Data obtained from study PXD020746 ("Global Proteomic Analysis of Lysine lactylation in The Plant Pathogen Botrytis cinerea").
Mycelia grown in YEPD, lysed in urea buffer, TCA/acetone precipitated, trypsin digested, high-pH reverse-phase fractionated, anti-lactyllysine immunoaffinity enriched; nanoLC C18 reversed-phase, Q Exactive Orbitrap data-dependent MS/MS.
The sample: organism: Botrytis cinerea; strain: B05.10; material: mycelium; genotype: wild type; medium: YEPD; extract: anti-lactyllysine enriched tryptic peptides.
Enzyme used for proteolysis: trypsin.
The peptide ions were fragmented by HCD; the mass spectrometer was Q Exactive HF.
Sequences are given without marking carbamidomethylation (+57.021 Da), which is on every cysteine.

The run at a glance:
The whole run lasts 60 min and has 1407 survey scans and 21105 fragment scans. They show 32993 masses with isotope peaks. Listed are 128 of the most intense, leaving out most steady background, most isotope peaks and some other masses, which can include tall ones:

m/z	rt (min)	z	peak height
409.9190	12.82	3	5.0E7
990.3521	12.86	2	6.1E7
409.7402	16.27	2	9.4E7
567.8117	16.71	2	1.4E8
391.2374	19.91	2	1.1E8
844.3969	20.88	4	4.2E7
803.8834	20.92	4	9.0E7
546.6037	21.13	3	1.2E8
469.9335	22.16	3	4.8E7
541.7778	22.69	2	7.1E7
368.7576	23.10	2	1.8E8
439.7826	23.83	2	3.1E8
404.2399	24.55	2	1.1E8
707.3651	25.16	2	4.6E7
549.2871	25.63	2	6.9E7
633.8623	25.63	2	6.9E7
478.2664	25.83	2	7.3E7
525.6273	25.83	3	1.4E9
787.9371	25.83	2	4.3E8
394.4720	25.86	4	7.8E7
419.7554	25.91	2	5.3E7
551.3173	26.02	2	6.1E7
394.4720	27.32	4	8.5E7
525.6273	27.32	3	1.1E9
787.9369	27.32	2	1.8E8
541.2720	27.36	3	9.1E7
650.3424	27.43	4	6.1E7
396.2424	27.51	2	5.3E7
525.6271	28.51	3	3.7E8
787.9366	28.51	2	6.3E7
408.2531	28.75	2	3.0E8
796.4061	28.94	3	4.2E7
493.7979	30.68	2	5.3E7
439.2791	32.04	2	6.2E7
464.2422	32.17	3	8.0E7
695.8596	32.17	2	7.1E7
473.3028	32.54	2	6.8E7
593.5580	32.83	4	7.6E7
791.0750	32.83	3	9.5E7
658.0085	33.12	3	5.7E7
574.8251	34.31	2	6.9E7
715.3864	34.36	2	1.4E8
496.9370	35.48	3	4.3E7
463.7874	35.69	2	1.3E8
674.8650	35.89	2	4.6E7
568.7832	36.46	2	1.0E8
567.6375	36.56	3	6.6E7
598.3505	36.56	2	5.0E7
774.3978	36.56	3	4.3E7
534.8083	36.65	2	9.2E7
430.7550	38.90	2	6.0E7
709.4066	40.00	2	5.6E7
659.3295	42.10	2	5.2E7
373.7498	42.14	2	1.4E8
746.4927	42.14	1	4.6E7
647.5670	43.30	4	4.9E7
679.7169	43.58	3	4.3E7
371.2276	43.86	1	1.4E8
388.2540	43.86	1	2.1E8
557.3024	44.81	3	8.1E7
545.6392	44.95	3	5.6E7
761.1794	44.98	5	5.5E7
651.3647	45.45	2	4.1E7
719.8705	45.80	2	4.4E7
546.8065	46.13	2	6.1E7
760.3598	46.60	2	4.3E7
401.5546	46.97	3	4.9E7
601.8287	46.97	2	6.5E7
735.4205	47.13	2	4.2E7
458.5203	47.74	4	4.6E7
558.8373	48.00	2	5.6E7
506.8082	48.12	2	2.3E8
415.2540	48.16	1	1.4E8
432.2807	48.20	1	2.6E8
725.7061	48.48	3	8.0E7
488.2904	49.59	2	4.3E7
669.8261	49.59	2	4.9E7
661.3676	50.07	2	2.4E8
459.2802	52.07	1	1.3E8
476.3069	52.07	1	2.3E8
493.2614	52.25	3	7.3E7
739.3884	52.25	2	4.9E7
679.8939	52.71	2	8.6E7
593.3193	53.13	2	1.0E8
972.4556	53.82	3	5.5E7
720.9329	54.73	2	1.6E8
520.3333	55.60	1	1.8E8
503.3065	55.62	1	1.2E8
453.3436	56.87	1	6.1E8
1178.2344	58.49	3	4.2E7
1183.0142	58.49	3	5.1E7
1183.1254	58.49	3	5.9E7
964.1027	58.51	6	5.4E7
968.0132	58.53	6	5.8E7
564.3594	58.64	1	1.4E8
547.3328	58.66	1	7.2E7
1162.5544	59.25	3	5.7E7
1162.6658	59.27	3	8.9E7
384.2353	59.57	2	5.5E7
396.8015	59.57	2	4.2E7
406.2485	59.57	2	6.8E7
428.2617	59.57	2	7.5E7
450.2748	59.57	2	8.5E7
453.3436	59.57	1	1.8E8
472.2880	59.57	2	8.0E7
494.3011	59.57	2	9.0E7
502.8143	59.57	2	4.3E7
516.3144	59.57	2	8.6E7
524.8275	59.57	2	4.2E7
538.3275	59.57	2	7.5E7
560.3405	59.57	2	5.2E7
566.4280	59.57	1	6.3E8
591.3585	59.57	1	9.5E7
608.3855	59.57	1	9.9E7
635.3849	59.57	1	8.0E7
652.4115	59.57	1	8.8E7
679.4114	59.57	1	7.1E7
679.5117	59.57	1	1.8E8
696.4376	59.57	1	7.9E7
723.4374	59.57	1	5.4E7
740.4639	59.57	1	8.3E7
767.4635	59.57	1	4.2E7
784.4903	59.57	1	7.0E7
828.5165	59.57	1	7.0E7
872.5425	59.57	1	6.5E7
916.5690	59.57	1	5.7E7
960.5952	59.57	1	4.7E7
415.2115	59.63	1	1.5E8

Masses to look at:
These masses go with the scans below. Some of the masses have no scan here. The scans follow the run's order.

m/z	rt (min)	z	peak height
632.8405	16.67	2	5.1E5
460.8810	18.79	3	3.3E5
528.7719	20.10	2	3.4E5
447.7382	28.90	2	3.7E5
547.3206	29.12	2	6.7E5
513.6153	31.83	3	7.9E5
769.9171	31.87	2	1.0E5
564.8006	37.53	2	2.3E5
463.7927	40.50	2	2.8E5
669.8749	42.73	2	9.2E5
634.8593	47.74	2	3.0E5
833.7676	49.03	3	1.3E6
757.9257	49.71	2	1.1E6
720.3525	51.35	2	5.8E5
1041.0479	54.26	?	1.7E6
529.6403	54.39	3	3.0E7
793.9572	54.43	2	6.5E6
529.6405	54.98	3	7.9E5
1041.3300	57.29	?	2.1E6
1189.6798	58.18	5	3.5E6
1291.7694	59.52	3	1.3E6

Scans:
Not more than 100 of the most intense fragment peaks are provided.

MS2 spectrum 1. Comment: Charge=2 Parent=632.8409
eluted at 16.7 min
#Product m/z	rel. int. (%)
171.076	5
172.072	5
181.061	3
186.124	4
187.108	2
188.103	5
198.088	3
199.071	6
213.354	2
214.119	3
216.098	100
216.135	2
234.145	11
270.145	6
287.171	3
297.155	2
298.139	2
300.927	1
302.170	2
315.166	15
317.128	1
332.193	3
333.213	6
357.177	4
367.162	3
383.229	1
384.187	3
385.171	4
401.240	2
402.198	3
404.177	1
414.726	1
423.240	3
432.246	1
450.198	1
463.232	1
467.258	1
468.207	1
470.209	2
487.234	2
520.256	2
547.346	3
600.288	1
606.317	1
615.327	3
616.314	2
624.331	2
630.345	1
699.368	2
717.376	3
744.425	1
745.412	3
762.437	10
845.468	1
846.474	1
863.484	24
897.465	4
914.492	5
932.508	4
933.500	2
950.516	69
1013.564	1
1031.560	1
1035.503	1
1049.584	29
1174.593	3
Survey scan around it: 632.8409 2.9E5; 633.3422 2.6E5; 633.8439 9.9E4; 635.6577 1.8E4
Assigned peaks:
* 234.15 = y2 +SK
* 333.21 = y3 +V
* 547.35 = y4 +K[+86.0368]
* 762.44 = y6 +QS
* 863.48 = y7 +T
* 432.25 = y7²⁺
* 950.52 = y8 +S
* 1049.58 = y9 +V
* 216.10 = b2 +TN
* 315.17 = b3 +V
* 402.20 = b4 +S
* 216.14 = y2-H2O
* 744.43 = y6-H2O
* 745.41 = y6-NH3
* 845.47 = y7-H2O
* 423.24 = y7-H2O²⁺
* 932.51 = y8-H2O
* 198.09 = b2-H2O
* 199.07 = b2-NH3
* 297.16 = b3-H2O
* 298.14 = b3-NH3
* 384.19 = b4-H2O
* 385.17 = b4-NH3
* 188.10 = a2
* 287.17 = a3
* 624.33 = parent-NH3²⁺
* 186.12 = int NV-CO
* 187.11 = int VS
* 214.12 = int NV
* 302.17 = int SK[+86.0368]
* 383.23 = int SK[+86.0368]V-H2O
* 401.24 = int SK[+86.0368]V
* 404.18 = int STQS
* 846.47 = y7-H2O M+1
Candidates, best first:
#1 TNVSTQSK[+86.0368]VSK	0.90

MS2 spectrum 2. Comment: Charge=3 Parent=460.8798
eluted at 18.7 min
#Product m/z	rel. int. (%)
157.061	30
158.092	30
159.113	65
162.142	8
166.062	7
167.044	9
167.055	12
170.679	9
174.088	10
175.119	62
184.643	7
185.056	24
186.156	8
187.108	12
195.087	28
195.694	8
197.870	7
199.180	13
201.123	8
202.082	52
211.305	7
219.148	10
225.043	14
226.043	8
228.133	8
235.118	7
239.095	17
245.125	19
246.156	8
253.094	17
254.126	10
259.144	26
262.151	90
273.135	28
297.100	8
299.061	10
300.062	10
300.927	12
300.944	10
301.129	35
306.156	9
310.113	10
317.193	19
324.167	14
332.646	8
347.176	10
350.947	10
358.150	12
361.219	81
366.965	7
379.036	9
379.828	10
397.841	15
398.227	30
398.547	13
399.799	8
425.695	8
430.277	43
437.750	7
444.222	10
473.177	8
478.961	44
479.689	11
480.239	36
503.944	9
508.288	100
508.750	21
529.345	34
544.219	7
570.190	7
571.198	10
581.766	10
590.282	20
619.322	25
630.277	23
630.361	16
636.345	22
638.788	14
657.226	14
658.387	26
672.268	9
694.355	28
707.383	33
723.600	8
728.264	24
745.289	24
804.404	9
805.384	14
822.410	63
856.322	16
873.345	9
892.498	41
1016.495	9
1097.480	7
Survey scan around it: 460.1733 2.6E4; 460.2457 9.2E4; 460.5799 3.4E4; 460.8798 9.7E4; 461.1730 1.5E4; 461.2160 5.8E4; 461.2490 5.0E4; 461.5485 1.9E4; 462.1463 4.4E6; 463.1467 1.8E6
Assigned peaks:
* 175.12 = y1 +R
* 262.15 = y2 +S
* 361.22 = y3 +V
* 508.29 = y4 +F
* 636.35 = y5 +Q
* 707.38 = y6 +A
* 822.41 = y7 +D
* 480.24 = y8²⁺ +H
* 1016.50 = y9 +G
* 508.75 = y9²⁺
* 590.28 = y10²⁺ +Y
* 202.08 = b2 +SN
* 745.29 = b7
* 873.35 = b8 +Q
* 158.09 = y1-NH3
* 245.13 = y2-NH3
* 619.32 = y5-NH3
* 804.40 = y7-H2O
* 805.38 = y7-NH3
* 581.77 = y10-NH3²⁺
* 638.79 = y11-NH3²⁺
* 185.06 = b2-NH3
* 657.23 = b6-NH3
* 728.26 = b7-NH3
* 856.32 = b8-NH3
* 174.09 = a2
* 159.11 = int VS-CO
* 187.11 = int VS
* 195.09 = int GH
* 253.09 = int HD
* 310.11 = int GHD
* 358.15 = int YGH
* 473.18 = int YGHD
Candidates, best first:
#1 SNYGHDAQFVSR	0.99

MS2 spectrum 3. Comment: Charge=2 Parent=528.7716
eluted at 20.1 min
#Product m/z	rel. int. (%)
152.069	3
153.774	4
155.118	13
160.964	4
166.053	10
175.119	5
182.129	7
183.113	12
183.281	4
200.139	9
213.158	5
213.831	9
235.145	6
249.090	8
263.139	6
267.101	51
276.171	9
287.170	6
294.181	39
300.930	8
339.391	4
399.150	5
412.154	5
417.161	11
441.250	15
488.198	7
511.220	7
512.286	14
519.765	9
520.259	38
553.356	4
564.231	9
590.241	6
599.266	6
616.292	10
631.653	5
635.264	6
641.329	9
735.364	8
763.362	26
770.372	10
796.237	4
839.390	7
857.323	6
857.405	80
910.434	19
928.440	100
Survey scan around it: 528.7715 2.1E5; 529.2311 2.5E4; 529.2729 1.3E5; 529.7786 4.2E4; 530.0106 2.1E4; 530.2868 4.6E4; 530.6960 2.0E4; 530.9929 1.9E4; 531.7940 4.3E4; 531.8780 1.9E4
Assigned peaks:
* 294.18 = y2 +FK
* 441.25 = y3 +F
* 512.29 = y4 +A
* 641.33 = y5 +E
* 770.37 = y6 +E
* 857.41 = y7 +S
* 928.44 = y8 +A
* 200.14 = b2 +KA
* 287.17 = b3 +S
* 616.29 = b6 +EEA
* 763.36 = b7 +F
* 910.43 = b8 +F
* 276.17 = y2-H2O
* 839.39 = y7-H2O
* 182.13 = b2-H2O
* 183.11 = b2-NH3
* 599.27 = b6-NH3
* 735.36 = a7
* 519.77 = parent-H2O²⁺
* 520.26 = parent-NH3²⁺
* 417.16 = int ASEE
Candidates, best first:
#1 KASEEAFFK	0.99

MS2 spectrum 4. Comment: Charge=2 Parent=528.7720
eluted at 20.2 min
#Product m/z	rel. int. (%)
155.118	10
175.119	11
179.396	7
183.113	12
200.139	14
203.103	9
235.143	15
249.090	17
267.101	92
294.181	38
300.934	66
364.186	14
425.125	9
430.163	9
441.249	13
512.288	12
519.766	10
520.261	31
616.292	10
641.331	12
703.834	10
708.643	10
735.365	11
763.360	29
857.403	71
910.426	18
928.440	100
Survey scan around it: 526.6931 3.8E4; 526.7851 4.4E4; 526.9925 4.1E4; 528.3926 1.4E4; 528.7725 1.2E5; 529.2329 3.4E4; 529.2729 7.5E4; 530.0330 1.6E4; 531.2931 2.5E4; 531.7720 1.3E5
Same precursor as scan 3 and at about the same time. The peaks in common include scan 3's b7, b8, y2, y3, y4, y5, y7 and y8.
Assigned peaks:
* 294.18 = y2 +FK
* 441.25 = y3 +F
* 512.29 = y4 +A
* 641.33 = y5 +E
* 857.40 = y7 +SE
* 928.44 = y8 +A
* 200.14 = b2 +KA
* 616.29 = b6
* 763.36 = b7 +F
* 910.43 = b8 +F
* 183.11 = b2-NH3
* 735.37 = a7
* 519.77 = parent-H2O²⁺
* 520.26 = parent-NH3²⁺
Candidates, best first:
#1 KASEEAFFK	0.99

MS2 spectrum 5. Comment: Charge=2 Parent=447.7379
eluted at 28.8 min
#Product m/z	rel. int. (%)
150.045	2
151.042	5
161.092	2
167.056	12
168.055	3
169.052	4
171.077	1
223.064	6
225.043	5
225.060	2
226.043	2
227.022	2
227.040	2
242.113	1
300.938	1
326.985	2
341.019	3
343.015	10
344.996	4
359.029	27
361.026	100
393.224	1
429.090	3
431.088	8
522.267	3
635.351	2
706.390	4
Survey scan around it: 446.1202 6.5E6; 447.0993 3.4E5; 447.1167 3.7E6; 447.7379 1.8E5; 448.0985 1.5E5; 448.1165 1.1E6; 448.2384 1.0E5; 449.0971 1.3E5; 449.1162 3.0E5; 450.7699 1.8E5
Assigned peaks:
* 393.22 = y3 +FAR
* 522.27 = y4 +E
* 635.35 = y5 +L
* 706.39 = y6 +A
* 171.08 = b2-H2O
* 242.11 = b3-H2O
* 161.09 = a2
Candidates, best first:
#1 STALEFAR	0.90

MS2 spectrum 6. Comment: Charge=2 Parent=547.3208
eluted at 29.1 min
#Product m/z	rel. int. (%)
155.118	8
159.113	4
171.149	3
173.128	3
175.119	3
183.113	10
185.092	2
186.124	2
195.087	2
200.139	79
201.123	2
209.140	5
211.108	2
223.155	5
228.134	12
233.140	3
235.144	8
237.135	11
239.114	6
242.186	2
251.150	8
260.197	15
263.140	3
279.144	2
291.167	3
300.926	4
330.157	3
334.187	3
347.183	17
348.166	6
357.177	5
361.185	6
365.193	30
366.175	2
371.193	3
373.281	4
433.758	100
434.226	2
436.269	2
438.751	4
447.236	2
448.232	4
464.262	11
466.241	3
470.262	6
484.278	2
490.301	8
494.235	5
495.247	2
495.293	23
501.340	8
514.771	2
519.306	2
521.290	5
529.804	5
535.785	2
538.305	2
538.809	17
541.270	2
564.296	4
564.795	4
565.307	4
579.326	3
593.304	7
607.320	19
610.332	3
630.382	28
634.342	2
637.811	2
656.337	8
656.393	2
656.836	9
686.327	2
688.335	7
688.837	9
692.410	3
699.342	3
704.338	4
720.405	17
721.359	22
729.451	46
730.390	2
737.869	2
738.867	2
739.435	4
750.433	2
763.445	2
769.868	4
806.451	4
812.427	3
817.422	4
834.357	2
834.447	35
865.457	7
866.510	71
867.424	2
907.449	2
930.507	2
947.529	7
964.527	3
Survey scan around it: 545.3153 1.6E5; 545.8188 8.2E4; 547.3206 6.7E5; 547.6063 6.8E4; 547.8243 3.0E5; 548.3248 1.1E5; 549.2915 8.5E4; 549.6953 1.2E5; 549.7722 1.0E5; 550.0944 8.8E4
Assigned peaks:
* 260.20 = y2 +IK
* 373.28 = y3 +L
* 501.34 = y4 +Q
* 630.38 = y5 +E
* 729.45 = y6 +V
* 866.51 = y7 +H
* 433.76 = y7²⁺
* 490.30 = y8²⁺ +I
* 228.13 = b2 +NI
* 365.19 = b3 +H
* 464.26 = b4 +V
* 593.30 = b5 +E
* 721.36 = b6 +Q
* 361.19 = b6²⁺
* 834.45 = b7 +L
* 947.53 = b8 +I
* 242.19 = y2-H2O
* 211.11 = b2-NH3
* 347.18 = b3-H2O
* 348.17 = b3-NH3
* 447.24 = b4-NH3
* 704.34 = b6-NH3
* 817.42 = b7-NH3
* 930.51 = b8-NH3
* 200.14 = a2
* 436.27 = a4
* 565.31 = a5
* 806.45 = a7
* 538.81 = parent-NH3²⁺
* 209.14 = int HV-CO
* 223.16 = int IH-CO
* 237.14 = int HV
* 251.15 = int IH
* 357.18 = int VEQ
* 366.18 = int HVE
* 371.19 = int EQL
* 470.26 = int VEQL
* 484.28 = int EQLI
* 494.24 = int HVEQ
Candidates, best first:
#1 NIHVEQLIK	0.99

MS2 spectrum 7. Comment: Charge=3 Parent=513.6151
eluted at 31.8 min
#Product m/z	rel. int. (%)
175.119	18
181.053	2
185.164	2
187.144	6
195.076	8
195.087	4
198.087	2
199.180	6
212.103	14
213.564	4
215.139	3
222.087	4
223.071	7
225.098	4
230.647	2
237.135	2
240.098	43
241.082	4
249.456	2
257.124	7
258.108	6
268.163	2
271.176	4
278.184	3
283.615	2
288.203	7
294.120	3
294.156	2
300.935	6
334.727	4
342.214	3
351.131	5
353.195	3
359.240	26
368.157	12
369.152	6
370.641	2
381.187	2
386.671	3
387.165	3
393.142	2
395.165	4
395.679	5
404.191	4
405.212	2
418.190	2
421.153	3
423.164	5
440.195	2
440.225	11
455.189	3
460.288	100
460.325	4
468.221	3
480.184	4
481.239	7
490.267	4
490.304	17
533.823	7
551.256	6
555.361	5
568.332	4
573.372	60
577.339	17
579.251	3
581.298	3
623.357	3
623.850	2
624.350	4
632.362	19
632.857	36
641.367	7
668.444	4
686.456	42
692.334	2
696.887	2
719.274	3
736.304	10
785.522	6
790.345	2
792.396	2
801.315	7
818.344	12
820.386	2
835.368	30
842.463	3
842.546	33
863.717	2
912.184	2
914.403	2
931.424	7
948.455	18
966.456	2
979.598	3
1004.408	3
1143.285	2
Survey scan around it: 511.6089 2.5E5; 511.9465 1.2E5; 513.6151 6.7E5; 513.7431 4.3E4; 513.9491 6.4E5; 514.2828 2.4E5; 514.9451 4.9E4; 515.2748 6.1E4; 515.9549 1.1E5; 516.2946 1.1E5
Assigned peaks:
* 175.12 = y1 +R
* 288.20 = y2 +L
* 359.24 = y3 +A
* 460.29 = y4 +T
* 230.65 = y4²⁺
* 573.37 = y5 +L
* 686.46 = y6 +L
* 785.52 = y7 +V
* 842.55 = y8 +G
* 979.60 = y9 +H
* 490.30 = y9²⁺
* 533.82 = y10²⁺ +S
* 577.34 = y11²⁺ +S
* 641.37 = y12²⁺ +Q
* 258.11 = b2 +EQ
* 966.46 = b9
* 271.18 = y2-NH3
* 342.21 = y3-NH3
* 555.36 = y5-H2O
* 278.18 = y5-H2O²⁺
* 668.44 = y6-H2O
* 334.73 = y6-H2O²⁺
* 568.33 = y11-H2O²⁺
* 632.36 = y12-H2O²⁺
* 632.86 = y12-NH3²⁺
* 696.89 = y13-NH3²⁺
* 240.10 = b2-H2O
* 241.08 = b2-NH3
* 368.16 = b3-H2O
* 455.19 = b4-H2O
* 736.30 = b7-H2O
* 835.37 = b8-H2O
* 418.19 = b8-H2O²⁺
* 948.46 = b9-H2O
* 187.14 = int LT-CO
* 195.09 = int HG
* 215.14 = int LT
* 225.10 = int SH
* 257.12 = int QQ
* 294.16 = int HGV
* 369.15 = int SSHG
* 381.19 = int SHGV
Candidates, best first:
#1 EQQSSHGVLLTALR	0.99

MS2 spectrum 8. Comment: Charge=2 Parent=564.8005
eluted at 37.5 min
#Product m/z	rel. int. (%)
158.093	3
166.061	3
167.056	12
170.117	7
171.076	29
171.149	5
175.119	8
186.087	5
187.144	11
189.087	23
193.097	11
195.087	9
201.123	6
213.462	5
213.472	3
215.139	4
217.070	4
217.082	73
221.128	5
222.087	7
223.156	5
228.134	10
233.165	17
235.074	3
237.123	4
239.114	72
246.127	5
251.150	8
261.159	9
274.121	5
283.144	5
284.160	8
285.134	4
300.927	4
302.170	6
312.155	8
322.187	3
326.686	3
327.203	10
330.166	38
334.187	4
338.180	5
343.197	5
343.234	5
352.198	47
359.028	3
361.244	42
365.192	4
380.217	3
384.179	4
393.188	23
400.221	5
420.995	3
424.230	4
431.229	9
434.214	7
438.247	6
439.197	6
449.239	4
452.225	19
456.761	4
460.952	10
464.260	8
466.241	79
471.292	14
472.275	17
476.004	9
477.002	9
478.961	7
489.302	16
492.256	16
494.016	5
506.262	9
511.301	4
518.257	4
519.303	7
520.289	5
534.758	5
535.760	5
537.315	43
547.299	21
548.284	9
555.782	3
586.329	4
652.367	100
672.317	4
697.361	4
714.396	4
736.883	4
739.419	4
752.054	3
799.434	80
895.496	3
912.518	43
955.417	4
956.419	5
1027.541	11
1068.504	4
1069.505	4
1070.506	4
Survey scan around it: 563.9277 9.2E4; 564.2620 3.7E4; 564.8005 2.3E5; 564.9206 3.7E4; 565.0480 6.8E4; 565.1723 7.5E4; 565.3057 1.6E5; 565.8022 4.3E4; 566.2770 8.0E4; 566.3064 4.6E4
Assigned peaks:
* 361.24 = y2 +K[+86.0368]K
* 489.30 = y3 +Q
* 652.37 = y4 +Y
* 326.69 = y4²⁺
* 799.43 = y5 +F
* 400.22 = y5²⁺
* 912.52 = y6 +L
* 456.76 = y6²⁺
* 1027.54 = y7 +D
* 217.08 = b2 +TD
* 330.17 = b3 +L
* 343.23 = y2-H2O
* 471.29 = y3-H2O
* 472.28 = y3-NH3
* 895.50 = y6-NH3
* 312.16 = b3-H2O
* 189.09 = a2
* 302.17 = a3
* 439.20 = int FYQ
* 506.26 = int YQK[+86.0368]
Candidates, best first:
#1 TDLFYQK[+86.0368]K	0.60
#2 TDLFYQKK[+86.0368]	0.30

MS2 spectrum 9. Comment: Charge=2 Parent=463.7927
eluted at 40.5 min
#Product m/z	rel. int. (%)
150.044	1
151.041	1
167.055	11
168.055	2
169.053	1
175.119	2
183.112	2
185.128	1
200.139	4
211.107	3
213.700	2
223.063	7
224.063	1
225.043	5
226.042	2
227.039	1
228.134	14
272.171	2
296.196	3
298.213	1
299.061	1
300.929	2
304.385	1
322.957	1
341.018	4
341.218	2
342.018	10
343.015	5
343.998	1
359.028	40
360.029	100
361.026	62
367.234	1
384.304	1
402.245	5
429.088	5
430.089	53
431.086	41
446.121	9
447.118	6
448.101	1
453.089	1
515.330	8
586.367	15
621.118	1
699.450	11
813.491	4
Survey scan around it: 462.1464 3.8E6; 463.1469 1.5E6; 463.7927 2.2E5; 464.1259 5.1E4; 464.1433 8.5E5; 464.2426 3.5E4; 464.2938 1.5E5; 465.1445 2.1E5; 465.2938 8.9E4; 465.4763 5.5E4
Assigned peaks:
* 175.12 = y1 +R
* 402.25 = y3 +IN
* 515.33 = y4 +L
* 586.37 = y5 +A
* 699.45 = y6 +I
* 813.49 = y7 +N
* 228.13 = b2 +LN
* 341.22 = b3 +I
* 211.11 = b2-NH3
* 200.14 = a2
Candidates, best first:
#1 LNIALINR	0.90

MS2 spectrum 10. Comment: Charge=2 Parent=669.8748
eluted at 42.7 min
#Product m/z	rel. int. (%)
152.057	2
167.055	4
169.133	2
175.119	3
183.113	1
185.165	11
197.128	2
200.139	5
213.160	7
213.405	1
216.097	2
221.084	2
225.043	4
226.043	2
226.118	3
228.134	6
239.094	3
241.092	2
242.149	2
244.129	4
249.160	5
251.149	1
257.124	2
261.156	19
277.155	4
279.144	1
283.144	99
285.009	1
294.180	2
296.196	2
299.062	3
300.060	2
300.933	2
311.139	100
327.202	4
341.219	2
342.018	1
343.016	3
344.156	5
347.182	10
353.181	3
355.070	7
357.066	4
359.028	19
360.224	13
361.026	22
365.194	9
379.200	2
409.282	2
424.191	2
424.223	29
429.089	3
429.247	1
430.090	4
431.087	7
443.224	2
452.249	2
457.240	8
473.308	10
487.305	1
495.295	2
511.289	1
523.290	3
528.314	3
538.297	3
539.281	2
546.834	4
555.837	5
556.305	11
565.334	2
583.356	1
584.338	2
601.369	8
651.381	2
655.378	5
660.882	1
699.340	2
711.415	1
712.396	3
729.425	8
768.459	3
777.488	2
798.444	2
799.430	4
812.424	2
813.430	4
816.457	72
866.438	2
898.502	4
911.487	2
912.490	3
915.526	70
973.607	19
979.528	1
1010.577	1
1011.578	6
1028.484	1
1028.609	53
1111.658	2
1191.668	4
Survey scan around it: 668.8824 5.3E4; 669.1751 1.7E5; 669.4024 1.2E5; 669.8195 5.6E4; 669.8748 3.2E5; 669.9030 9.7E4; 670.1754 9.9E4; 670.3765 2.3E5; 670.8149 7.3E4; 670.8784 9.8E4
Assigned peaks:
* 261.16 = y2 +NK
* 360.22 = y3 +V
* 473.31 = y4 +L
* 601.37 = y5 +Q
* 729.43 = y6 +Q
* 816.46 = y7 +S
* 915.53 = y8 +V
* 1028.61 = y9 +I
* 1191.67 = y10 +Y
* 311.14 = b2 +FY
* 424.22 = b3 +I
* 523.29 = b4 +V
* 866.44 = b7 +SQQ
* 979.53 = b8 +L
* 244.13 = y2-NH3
* 584.34 = y5-NH3
* 712.40 = y6-NH3
* 798.44 = y7-H2O
* 799.43 = y7-NH3
* 898.50 = y8-NH3
* 1011.58 = y9-NH3
* 283.14 = a2
* 495.30 = a4
* 185.17 = int IV-CO
* 213.16 = int IV
* 216.10 = int SQ
* 242.15 = int QL
* 249.16 = int YI-CO
* 257.12 = int QQ
* 277.16 = int YI
* 327.20 = int LVN
* 341.22 = int QLV
* 344.16 = int SQQ
* 443.22 = int VSQQ
* 457.24 = int SQQL
Candidates, best first:
#1 FYIVSQQLVNK	0.99
Likely also present: NIHPVVIISAFK, charge 2, m/z 669.40; its peaks: b2 228.13, y2 294.18, b3 365.19, y4 452.25, y5 565.33, y7 777.49, y9 973.61

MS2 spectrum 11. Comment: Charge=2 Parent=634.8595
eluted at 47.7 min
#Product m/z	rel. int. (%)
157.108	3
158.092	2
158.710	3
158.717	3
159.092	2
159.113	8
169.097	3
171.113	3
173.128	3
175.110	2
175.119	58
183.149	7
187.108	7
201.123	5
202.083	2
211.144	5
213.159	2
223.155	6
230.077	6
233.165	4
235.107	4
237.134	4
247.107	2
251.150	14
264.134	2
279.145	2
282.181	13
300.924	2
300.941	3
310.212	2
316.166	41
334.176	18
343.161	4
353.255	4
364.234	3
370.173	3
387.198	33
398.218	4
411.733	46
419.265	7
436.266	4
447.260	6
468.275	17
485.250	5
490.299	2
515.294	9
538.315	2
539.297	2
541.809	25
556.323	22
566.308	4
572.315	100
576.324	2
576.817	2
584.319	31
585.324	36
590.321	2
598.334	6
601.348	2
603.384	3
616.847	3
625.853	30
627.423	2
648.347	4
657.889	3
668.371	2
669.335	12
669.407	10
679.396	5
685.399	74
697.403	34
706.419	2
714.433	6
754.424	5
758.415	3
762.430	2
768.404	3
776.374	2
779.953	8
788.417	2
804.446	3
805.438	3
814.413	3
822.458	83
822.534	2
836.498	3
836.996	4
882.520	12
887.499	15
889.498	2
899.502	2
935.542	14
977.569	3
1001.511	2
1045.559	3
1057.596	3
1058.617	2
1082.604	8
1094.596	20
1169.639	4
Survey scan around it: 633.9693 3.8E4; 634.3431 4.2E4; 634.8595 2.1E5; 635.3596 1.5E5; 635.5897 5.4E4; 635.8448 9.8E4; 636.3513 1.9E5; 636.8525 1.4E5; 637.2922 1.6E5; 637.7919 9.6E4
Assigned peaks:
* 175.12 = y1 +R
* 387.20 = y3 +PD
* 515.29 = y4 +K
* 572.32 = y5 +G
* 685.40 = y6 +L
* 822.46 = y7 +H
* 411.73 = y7²⁺
* 935.54 = y8 +L
* 468.28 = y8²⁺
* 1082.60 = y9 +F
* 541.81 = y9²⁺
* 1169.64 = y10 +S
* 585.32 = y10²⁺
* 187.11 = b2 +VS
* 334.18 = b3 +F
* 447.26 = b4 +L
* 584.32 = b5 +H
* 697.40 = b6 +L
* 754.42 = b7 +G
* 882.52 = b8 +K
* 1094.60 = b10 +PD
* 157.11 = y1-H2O
* 158.09 = y1-NH3
* 370.17 = y3-NH3
* 668.37 = y6-NH3
* 804.45 = y7-H2O
* 805.44 = y7-NH3
* 576.32 = y10-H2O²⁺
* 576.82 = y10-NH3²⁺
* 169.10 = b2-H2O
* 316.17 = b3-H2O
* 566.31 = b5-H2O
* 679.40 = b6-H2O
* 159.11 = a2
* 419.27 = a4
* 556.32 = a5
* 669.41 = a6
* 625.85 = parent-H2O²⁺
* 171.11 = int LG
* 223.16 = int LH-CO
* 235.11 = int SF
* 251.15 = int LH
* 364.23 = int LHL
* 398.22 = int FLH
* 436.27 = int HLGK
* 485.25 = int SFLH
Candidates, best first:
#1 VSFLHLGKPDR	0.99

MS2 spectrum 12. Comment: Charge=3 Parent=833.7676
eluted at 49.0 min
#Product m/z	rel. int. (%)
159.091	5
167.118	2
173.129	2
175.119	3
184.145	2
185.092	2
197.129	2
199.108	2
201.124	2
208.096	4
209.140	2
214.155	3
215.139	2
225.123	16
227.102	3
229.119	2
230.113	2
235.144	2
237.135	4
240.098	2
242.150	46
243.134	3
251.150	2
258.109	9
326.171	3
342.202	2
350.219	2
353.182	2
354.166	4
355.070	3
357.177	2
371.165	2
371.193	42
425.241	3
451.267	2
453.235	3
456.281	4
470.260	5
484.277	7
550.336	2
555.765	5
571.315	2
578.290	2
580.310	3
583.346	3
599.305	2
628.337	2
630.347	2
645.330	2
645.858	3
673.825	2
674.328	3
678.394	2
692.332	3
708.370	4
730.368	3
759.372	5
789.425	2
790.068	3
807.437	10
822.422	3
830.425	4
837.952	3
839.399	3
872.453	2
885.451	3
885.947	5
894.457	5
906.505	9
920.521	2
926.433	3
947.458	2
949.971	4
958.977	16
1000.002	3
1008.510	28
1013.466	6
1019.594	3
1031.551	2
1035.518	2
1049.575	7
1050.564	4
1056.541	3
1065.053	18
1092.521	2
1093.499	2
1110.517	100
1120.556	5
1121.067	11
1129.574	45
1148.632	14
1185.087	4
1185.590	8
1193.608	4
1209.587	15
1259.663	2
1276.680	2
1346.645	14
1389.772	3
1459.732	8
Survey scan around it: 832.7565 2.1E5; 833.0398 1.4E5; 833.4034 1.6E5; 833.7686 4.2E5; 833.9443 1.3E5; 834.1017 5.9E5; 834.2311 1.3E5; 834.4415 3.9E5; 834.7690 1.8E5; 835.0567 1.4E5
Assigned peaks:
* 175.12 = y1 +R
* 578.29 = y5
* 692.33 = y6 +N
* 839.40 = y7 +F
* 926.43 = y8 +S
* 1013.47 = y9 +S
* 1110.52 = y10 +P
* 555.77 = y10²⁺
* 1209.59 = y11 +V
* 1346.65 = y12 +H
* 673.83 = y12²⁺
* 1459.73 = y13 +L
* 730.37 = y13²⁺
* 830.43 = y15²⁺ +SI
* 894.46 = y16²⁺ +Q
* 958.98 = y17²⁺ +E
* 1008.51 = y18²⁺ +V
* 1065.05 = y19²⁺ +I
* 1129.57 = y20²⁺ +E
* 1193.61 = y21²⁺ +Q
* 242.15 = b2 +IQ
* 371.19 = b3 +E
* 484.28 = b4 +I
* 583.35 = b5 +V
* 645.86 = b11²⁺
* 1389.77 = b12 +V
* 674.33 = y6-H2O
* 1093.50 = y10-NH3
* 885.45 = y16-H2O²⁺
* 885.95 = y16-NH3²⁺
* 949.97 = y17-H2O²⁺
* 1000.00 = y18-NH3²⁺
* 1056.54 = y19-NH3²⁺
* 1121.07 = y20-NH3²⁺
* 1185.09 = y21-NH3²⁺
* 225.12 = b2-NH3
* 353.18 = b3-H2O
* 354.17 = b3-NH3
* 214.16 = a2
* 456.28 = a4
* 173.13 = int SI-CO
* 185.09 = int PS
* 197.13 = int VP
* 201.12 = int SI
* 209.14 = int HV-CO
* 215.14 = int EI-CO
* 229.12 = int VE
* 230.11 = int QE-CO
* 237.14 = int HV
* 240.10 = int QE-H2O
* 243.13 = int EI
* 251.15 = int LH
* 258.11 = int QE
* 342.20 = int EIV
* 350.22 = int LHV
* 357.18 = int VEQ
* 451.27 = int SILH
* 470.26 = int QEIV
* 1185.59 = y21-NH3²⁺ M+1
Candidates, best first:
#1 IQEIVEQSILHVPSSFNSQSTR	0.99

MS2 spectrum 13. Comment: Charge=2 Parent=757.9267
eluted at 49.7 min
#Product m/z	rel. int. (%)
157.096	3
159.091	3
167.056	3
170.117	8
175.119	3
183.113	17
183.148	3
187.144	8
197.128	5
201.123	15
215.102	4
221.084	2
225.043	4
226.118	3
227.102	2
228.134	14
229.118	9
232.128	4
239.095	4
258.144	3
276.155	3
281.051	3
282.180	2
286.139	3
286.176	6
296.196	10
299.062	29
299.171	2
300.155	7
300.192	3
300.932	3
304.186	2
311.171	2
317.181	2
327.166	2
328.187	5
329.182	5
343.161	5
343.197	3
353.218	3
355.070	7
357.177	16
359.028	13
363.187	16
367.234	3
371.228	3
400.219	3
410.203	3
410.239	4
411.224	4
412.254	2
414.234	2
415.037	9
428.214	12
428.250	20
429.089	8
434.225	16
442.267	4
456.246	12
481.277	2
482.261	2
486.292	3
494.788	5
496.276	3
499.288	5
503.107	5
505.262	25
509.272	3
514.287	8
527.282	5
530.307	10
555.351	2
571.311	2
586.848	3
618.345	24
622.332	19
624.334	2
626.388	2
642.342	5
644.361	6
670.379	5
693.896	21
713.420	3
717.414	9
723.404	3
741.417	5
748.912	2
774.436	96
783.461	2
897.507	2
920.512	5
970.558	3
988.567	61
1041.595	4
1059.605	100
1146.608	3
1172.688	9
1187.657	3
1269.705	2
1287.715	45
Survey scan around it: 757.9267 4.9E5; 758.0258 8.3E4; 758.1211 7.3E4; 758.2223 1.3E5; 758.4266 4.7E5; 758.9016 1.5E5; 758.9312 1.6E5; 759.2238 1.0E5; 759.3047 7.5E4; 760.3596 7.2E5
Assigned peaks:
* 276.16 = y2 +EK
* 363.19 = y3 +S
* 434.23 = y4 +A
* 505.26 = y5 +A
* 618.35 = y6 +I
* 717.41 = y7 +V
* 774.44 = y8 +G
* 988.57 = y9 +K[+86.0368]
* 494.79 = y9²⁺
* 1059.61 = y10 +A
* 530.31 = y10²⁺
* 1172.69 = y11 +L
* 586.85 = y11²⁺
* 1287.72 = y12 +D
* 644.36 = y12²⁺
* 693.90 = y13²⁺ +V
* 228.13 = b3 +GAV
* 343.16 = b4 +D
* 456.25 = b5 +L
* 527.28 = b6 +A
* 741.42 = b7 +K[+86.0368]
* 897.51 = b9 +GV
* 258.14 = y2-H2O
* 970.56 = y9-H2O
* 1041.60 = y10-H2O
* 1269.71 = y12-H2O
* 509.27 = b6-H2O
* 723.40 = b7-H2O
* 428.25 = a5
* 499.29 = a6
* 713.42 = a7
* 748.91 = parent-H2O²⁺
* 157.10 = int GV
* 201.12 = int DL-CO
* 215.10 = int VD
* 229.12 = int DL
* 286.14 = int AVD
* 286.18 = int AK[+86.0368]
* 300.16 = int DLA
* 328.19 = int VDL
* 343.20 = int AK[+86.0368]G
* 371.23 = int K[+86.0368]GV
* 442.27 = int AK[+86.0368]GV
* 514.29 = int DLAK[+86.0368]
Candidates, best first:
#1 GAVDLAK[+86.0368]GVIAASEK	0.90

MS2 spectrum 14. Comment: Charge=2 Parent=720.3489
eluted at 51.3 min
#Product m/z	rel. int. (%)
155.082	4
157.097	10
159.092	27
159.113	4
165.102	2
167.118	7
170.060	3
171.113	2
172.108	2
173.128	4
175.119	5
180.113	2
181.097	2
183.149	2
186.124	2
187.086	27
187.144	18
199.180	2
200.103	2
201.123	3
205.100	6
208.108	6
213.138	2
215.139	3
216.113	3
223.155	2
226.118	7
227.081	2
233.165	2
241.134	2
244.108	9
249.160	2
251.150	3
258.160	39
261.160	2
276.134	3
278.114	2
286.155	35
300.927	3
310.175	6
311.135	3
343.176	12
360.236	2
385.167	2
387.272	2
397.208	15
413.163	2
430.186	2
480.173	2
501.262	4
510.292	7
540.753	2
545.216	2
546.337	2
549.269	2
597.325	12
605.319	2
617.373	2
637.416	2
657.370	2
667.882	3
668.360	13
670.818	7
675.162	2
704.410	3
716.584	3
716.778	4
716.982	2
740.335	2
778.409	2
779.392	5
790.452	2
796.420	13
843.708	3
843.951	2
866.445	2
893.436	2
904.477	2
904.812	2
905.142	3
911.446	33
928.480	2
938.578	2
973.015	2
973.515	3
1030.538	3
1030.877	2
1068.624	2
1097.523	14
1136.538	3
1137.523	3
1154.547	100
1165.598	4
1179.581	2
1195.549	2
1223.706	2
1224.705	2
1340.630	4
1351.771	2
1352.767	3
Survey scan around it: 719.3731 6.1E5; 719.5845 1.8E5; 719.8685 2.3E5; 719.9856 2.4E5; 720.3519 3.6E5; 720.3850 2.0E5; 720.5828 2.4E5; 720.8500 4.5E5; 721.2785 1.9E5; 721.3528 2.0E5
Assigned peaks:
* 310.18 = y2 +YK
* 397.21 = y3 +S
* 510.29 = y4 +L
* 597.33 = y5 +S
* 668.36 = y6 +A
* 796.42 = y7 +Q
* 911.45 = y8 +D
* 1097.52 = y9 +W
* 549.27 = y9²⁺
* 1154.55 = y10 +G
* 1340.63 = y11 +W
* 670.82 = y11²⁺
* 286.16 = b2 +VW
* 343.18 = b3 +G
* 778.41 = y7-H2O
* 779.39 = y7-NH3
* 893.44 = y8-H2O
* 540.75 = y9-NH3²⁺
* 1136.54 = y10-H2O
* 1137.52 = y10-NH3
* 258.16 = a2
* 172.11 = int QA-CO
* 173.13 = int SL-CO
* 200.10 = int QA
* 201.12 = int SL
* 216.11 = int WG-CO
* 244.11 = int WG
* 430.19 = int WGW
* 545.22 = int WGWD
* 159.09 = W immonium
Candidates, best first:
#1 VWGWDQASLSYK	0.99

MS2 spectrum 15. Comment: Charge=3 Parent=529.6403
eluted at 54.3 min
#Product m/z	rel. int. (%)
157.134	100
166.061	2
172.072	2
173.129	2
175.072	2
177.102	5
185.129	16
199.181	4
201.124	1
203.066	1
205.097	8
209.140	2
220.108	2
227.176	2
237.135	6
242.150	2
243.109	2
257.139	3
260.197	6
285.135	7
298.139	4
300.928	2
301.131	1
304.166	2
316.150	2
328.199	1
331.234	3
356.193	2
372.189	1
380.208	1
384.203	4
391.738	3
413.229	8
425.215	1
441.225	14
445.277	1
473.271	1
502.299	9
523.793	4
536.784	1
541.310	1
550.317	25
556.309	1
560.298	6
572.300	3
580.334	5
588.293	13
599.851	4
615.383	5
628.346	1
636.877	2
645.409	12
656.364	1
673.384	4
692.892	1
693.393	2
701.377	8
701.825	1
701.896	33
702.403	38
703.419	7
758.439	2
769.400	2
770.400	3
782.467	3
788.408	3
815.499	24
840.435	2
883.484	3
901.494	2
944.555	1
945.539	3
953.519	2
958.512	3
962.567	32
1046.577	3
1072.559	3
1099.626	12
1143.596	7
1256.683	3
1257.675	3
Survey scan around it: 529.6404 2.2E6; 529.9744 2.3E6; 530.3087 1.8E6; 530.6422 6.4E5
Assigned peaks:
* 260.20 = y2 +IK
* 331.23 = y3 +A
* 445.28 = y4 +N
* 502.30 = y5 +G
* 615.38 = y6 +I
* 815.50 = y8 +LS
* 962.57 = y9 +F
* 1099.63 = y10 +H
* 550.32 = y10²⁺
* 599.85 = y11²⁺ +V
* 673.38 = y12²⁺ +F
* 701.90 = y13²⁺ +G
* 758.44 = y14²⁺ +I
* 185.13 = b2 +AI
* 242.15 = b3 +G
* 1256.68 = b12
* 944.56 = y9-H2O
* 945.54 = y9-NH3
* 473.27 = y9-NH3²⁺
* 541.31 = y10-H2O²⁺
* 692.89 = y13-H2O²⁺
* 157.13 = a2
* 172.07 = int GN
* 173.13 = int LS-CO
* 177.10 = int GF-CO
* 201.12 = int LS
* 205.10 = int GF
* 209.14 = int VH-CO
* 237.14 = int VH
* 243.11 = int GNA
* 257.14 = int HF-CO
* 285.14 = int HF
* 304.17 = int GFV
* 356.19 = int IGNA
* 372.19 = int SIGN
* 384.20 = int FVH
* 441.23 = int GFVH
* 693.39 = y13-H2O²⁺ M+1
* 702.40 = y13²⁺ M+1
Candidates, best first:
#1 AIGFVHFLSIGNAIK	0.99

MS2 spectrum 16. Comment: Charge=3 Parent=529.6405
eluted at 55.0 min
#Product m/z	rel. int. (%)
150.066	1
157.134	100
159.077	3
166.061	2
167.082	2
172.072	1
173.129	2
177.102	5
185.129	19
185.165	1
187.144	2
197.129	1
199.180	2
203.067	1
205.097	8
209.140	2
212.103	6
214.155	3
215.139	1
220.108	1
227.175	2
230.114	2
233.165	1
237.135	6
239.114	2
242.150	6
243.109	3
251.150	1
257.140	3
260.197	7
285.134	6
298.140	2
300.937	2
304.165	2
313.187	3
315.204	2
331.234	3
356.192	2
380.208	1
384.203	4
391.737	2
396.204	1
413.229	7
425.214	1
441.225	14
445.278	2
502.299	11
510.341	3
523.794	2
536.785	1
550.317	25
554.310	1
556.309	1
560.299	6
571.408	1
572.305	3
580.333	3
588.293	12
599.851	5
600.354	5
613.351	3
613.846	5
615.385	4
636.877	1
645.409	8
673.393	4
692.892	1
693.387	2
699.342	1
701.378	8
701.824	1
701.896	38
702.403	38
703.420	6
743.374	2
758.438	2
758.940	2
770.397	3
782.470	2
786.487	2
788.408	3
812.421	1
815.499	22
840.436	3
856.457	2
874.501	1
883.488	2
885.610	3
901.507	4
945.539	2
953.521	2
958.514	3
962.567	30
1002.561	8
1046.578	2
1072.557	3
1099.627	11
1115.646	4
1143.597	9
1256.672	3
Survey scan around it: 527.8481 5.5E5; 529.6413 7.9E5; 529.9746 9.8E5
Same precursor as scan 15. The peaks in common include that scan's y6, y8, y9, y10, y10²⁺, y11²⁺, y13²⁺ and y14²⁺.
Assigned peaks:
* 260.20 = y2 +IK
* 331.23 = y3 +A
* 445.28 = y4 +N
* 502.30 = y5 +G
* 615.39 = y6 +I
* 815.50 = y8 +LS
* 962.57 = y9 +F
* 1099.63 = y10 +H
* 550.32 = y10²⁺
* 599.85 = y11²⁺ +V
* 701.90 = y13²⁺ +GF
* 758.44 = y14²⁺ +I
* 185.13 = b2 +AI
* 242.15 = b3 +G
* 1256.67 = b12
* 945.54 = y9-NH3
* 692.89 = y13-H2O²⁺
* 693.39 = y13-NH3²⁺
* 157.13 = a2
* 214.16 = a3
* 172.07 = int GN
* 177.10 = int GF-CO
* 205.10 = int GF
* 209.14 = int VH-CO
* 237.14 = int VH
* 243.11 = int GNA
* 257.14 = int HF-CO
* 285.13 = int HF
* 304.17 = int GFV
* 356.19 = int IGNA
* 384.20 = int FVH
* 441.23 = int GFVH
* 600.35 = y11²⁺ M+1
* 702.40 = y13²⁺ M+1
* 758.94 = y14²⁺ M+1
Candidates, best first:
#1 AIGFVHFLSIGNAIK	0.99

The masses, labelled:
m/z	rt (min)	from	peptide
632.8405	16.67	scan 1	TNVSTQSK[+86.0368]VSK
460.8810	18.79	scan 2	SNYGHDAQFVSR
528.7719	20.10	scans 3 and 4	KASEEAFFK
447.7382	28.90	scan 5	STALEFAR
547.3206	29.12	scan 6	NIHVEQLIK
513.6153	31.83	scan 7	EQQSSHGVLLTALR
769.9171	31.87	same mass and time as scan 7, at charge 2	EQQSSHGVLLTALR
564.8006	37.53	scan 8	TDLFYQK[+86.0368]K (site uncertain)
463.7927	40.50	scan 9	LNIALINR
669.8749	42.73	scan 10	FYIVSQQLVNK
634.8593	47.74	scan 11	VSFLHLGKPDR
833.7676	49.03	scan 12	IQEIVEQSILHVPSSFNSQSTR
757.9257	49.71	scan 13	GAVDLAK[+86.0368]GVIAASEK
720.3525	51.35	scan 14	VWGWDQASLSYK
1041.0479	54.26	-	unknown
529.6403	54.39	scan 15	AIGFVHFLSIGNAIK
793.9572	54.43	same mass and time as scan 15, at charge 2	AIGFVHFLSIGNAIK
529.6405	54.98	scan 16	AIGFVHFLSIGNAIK
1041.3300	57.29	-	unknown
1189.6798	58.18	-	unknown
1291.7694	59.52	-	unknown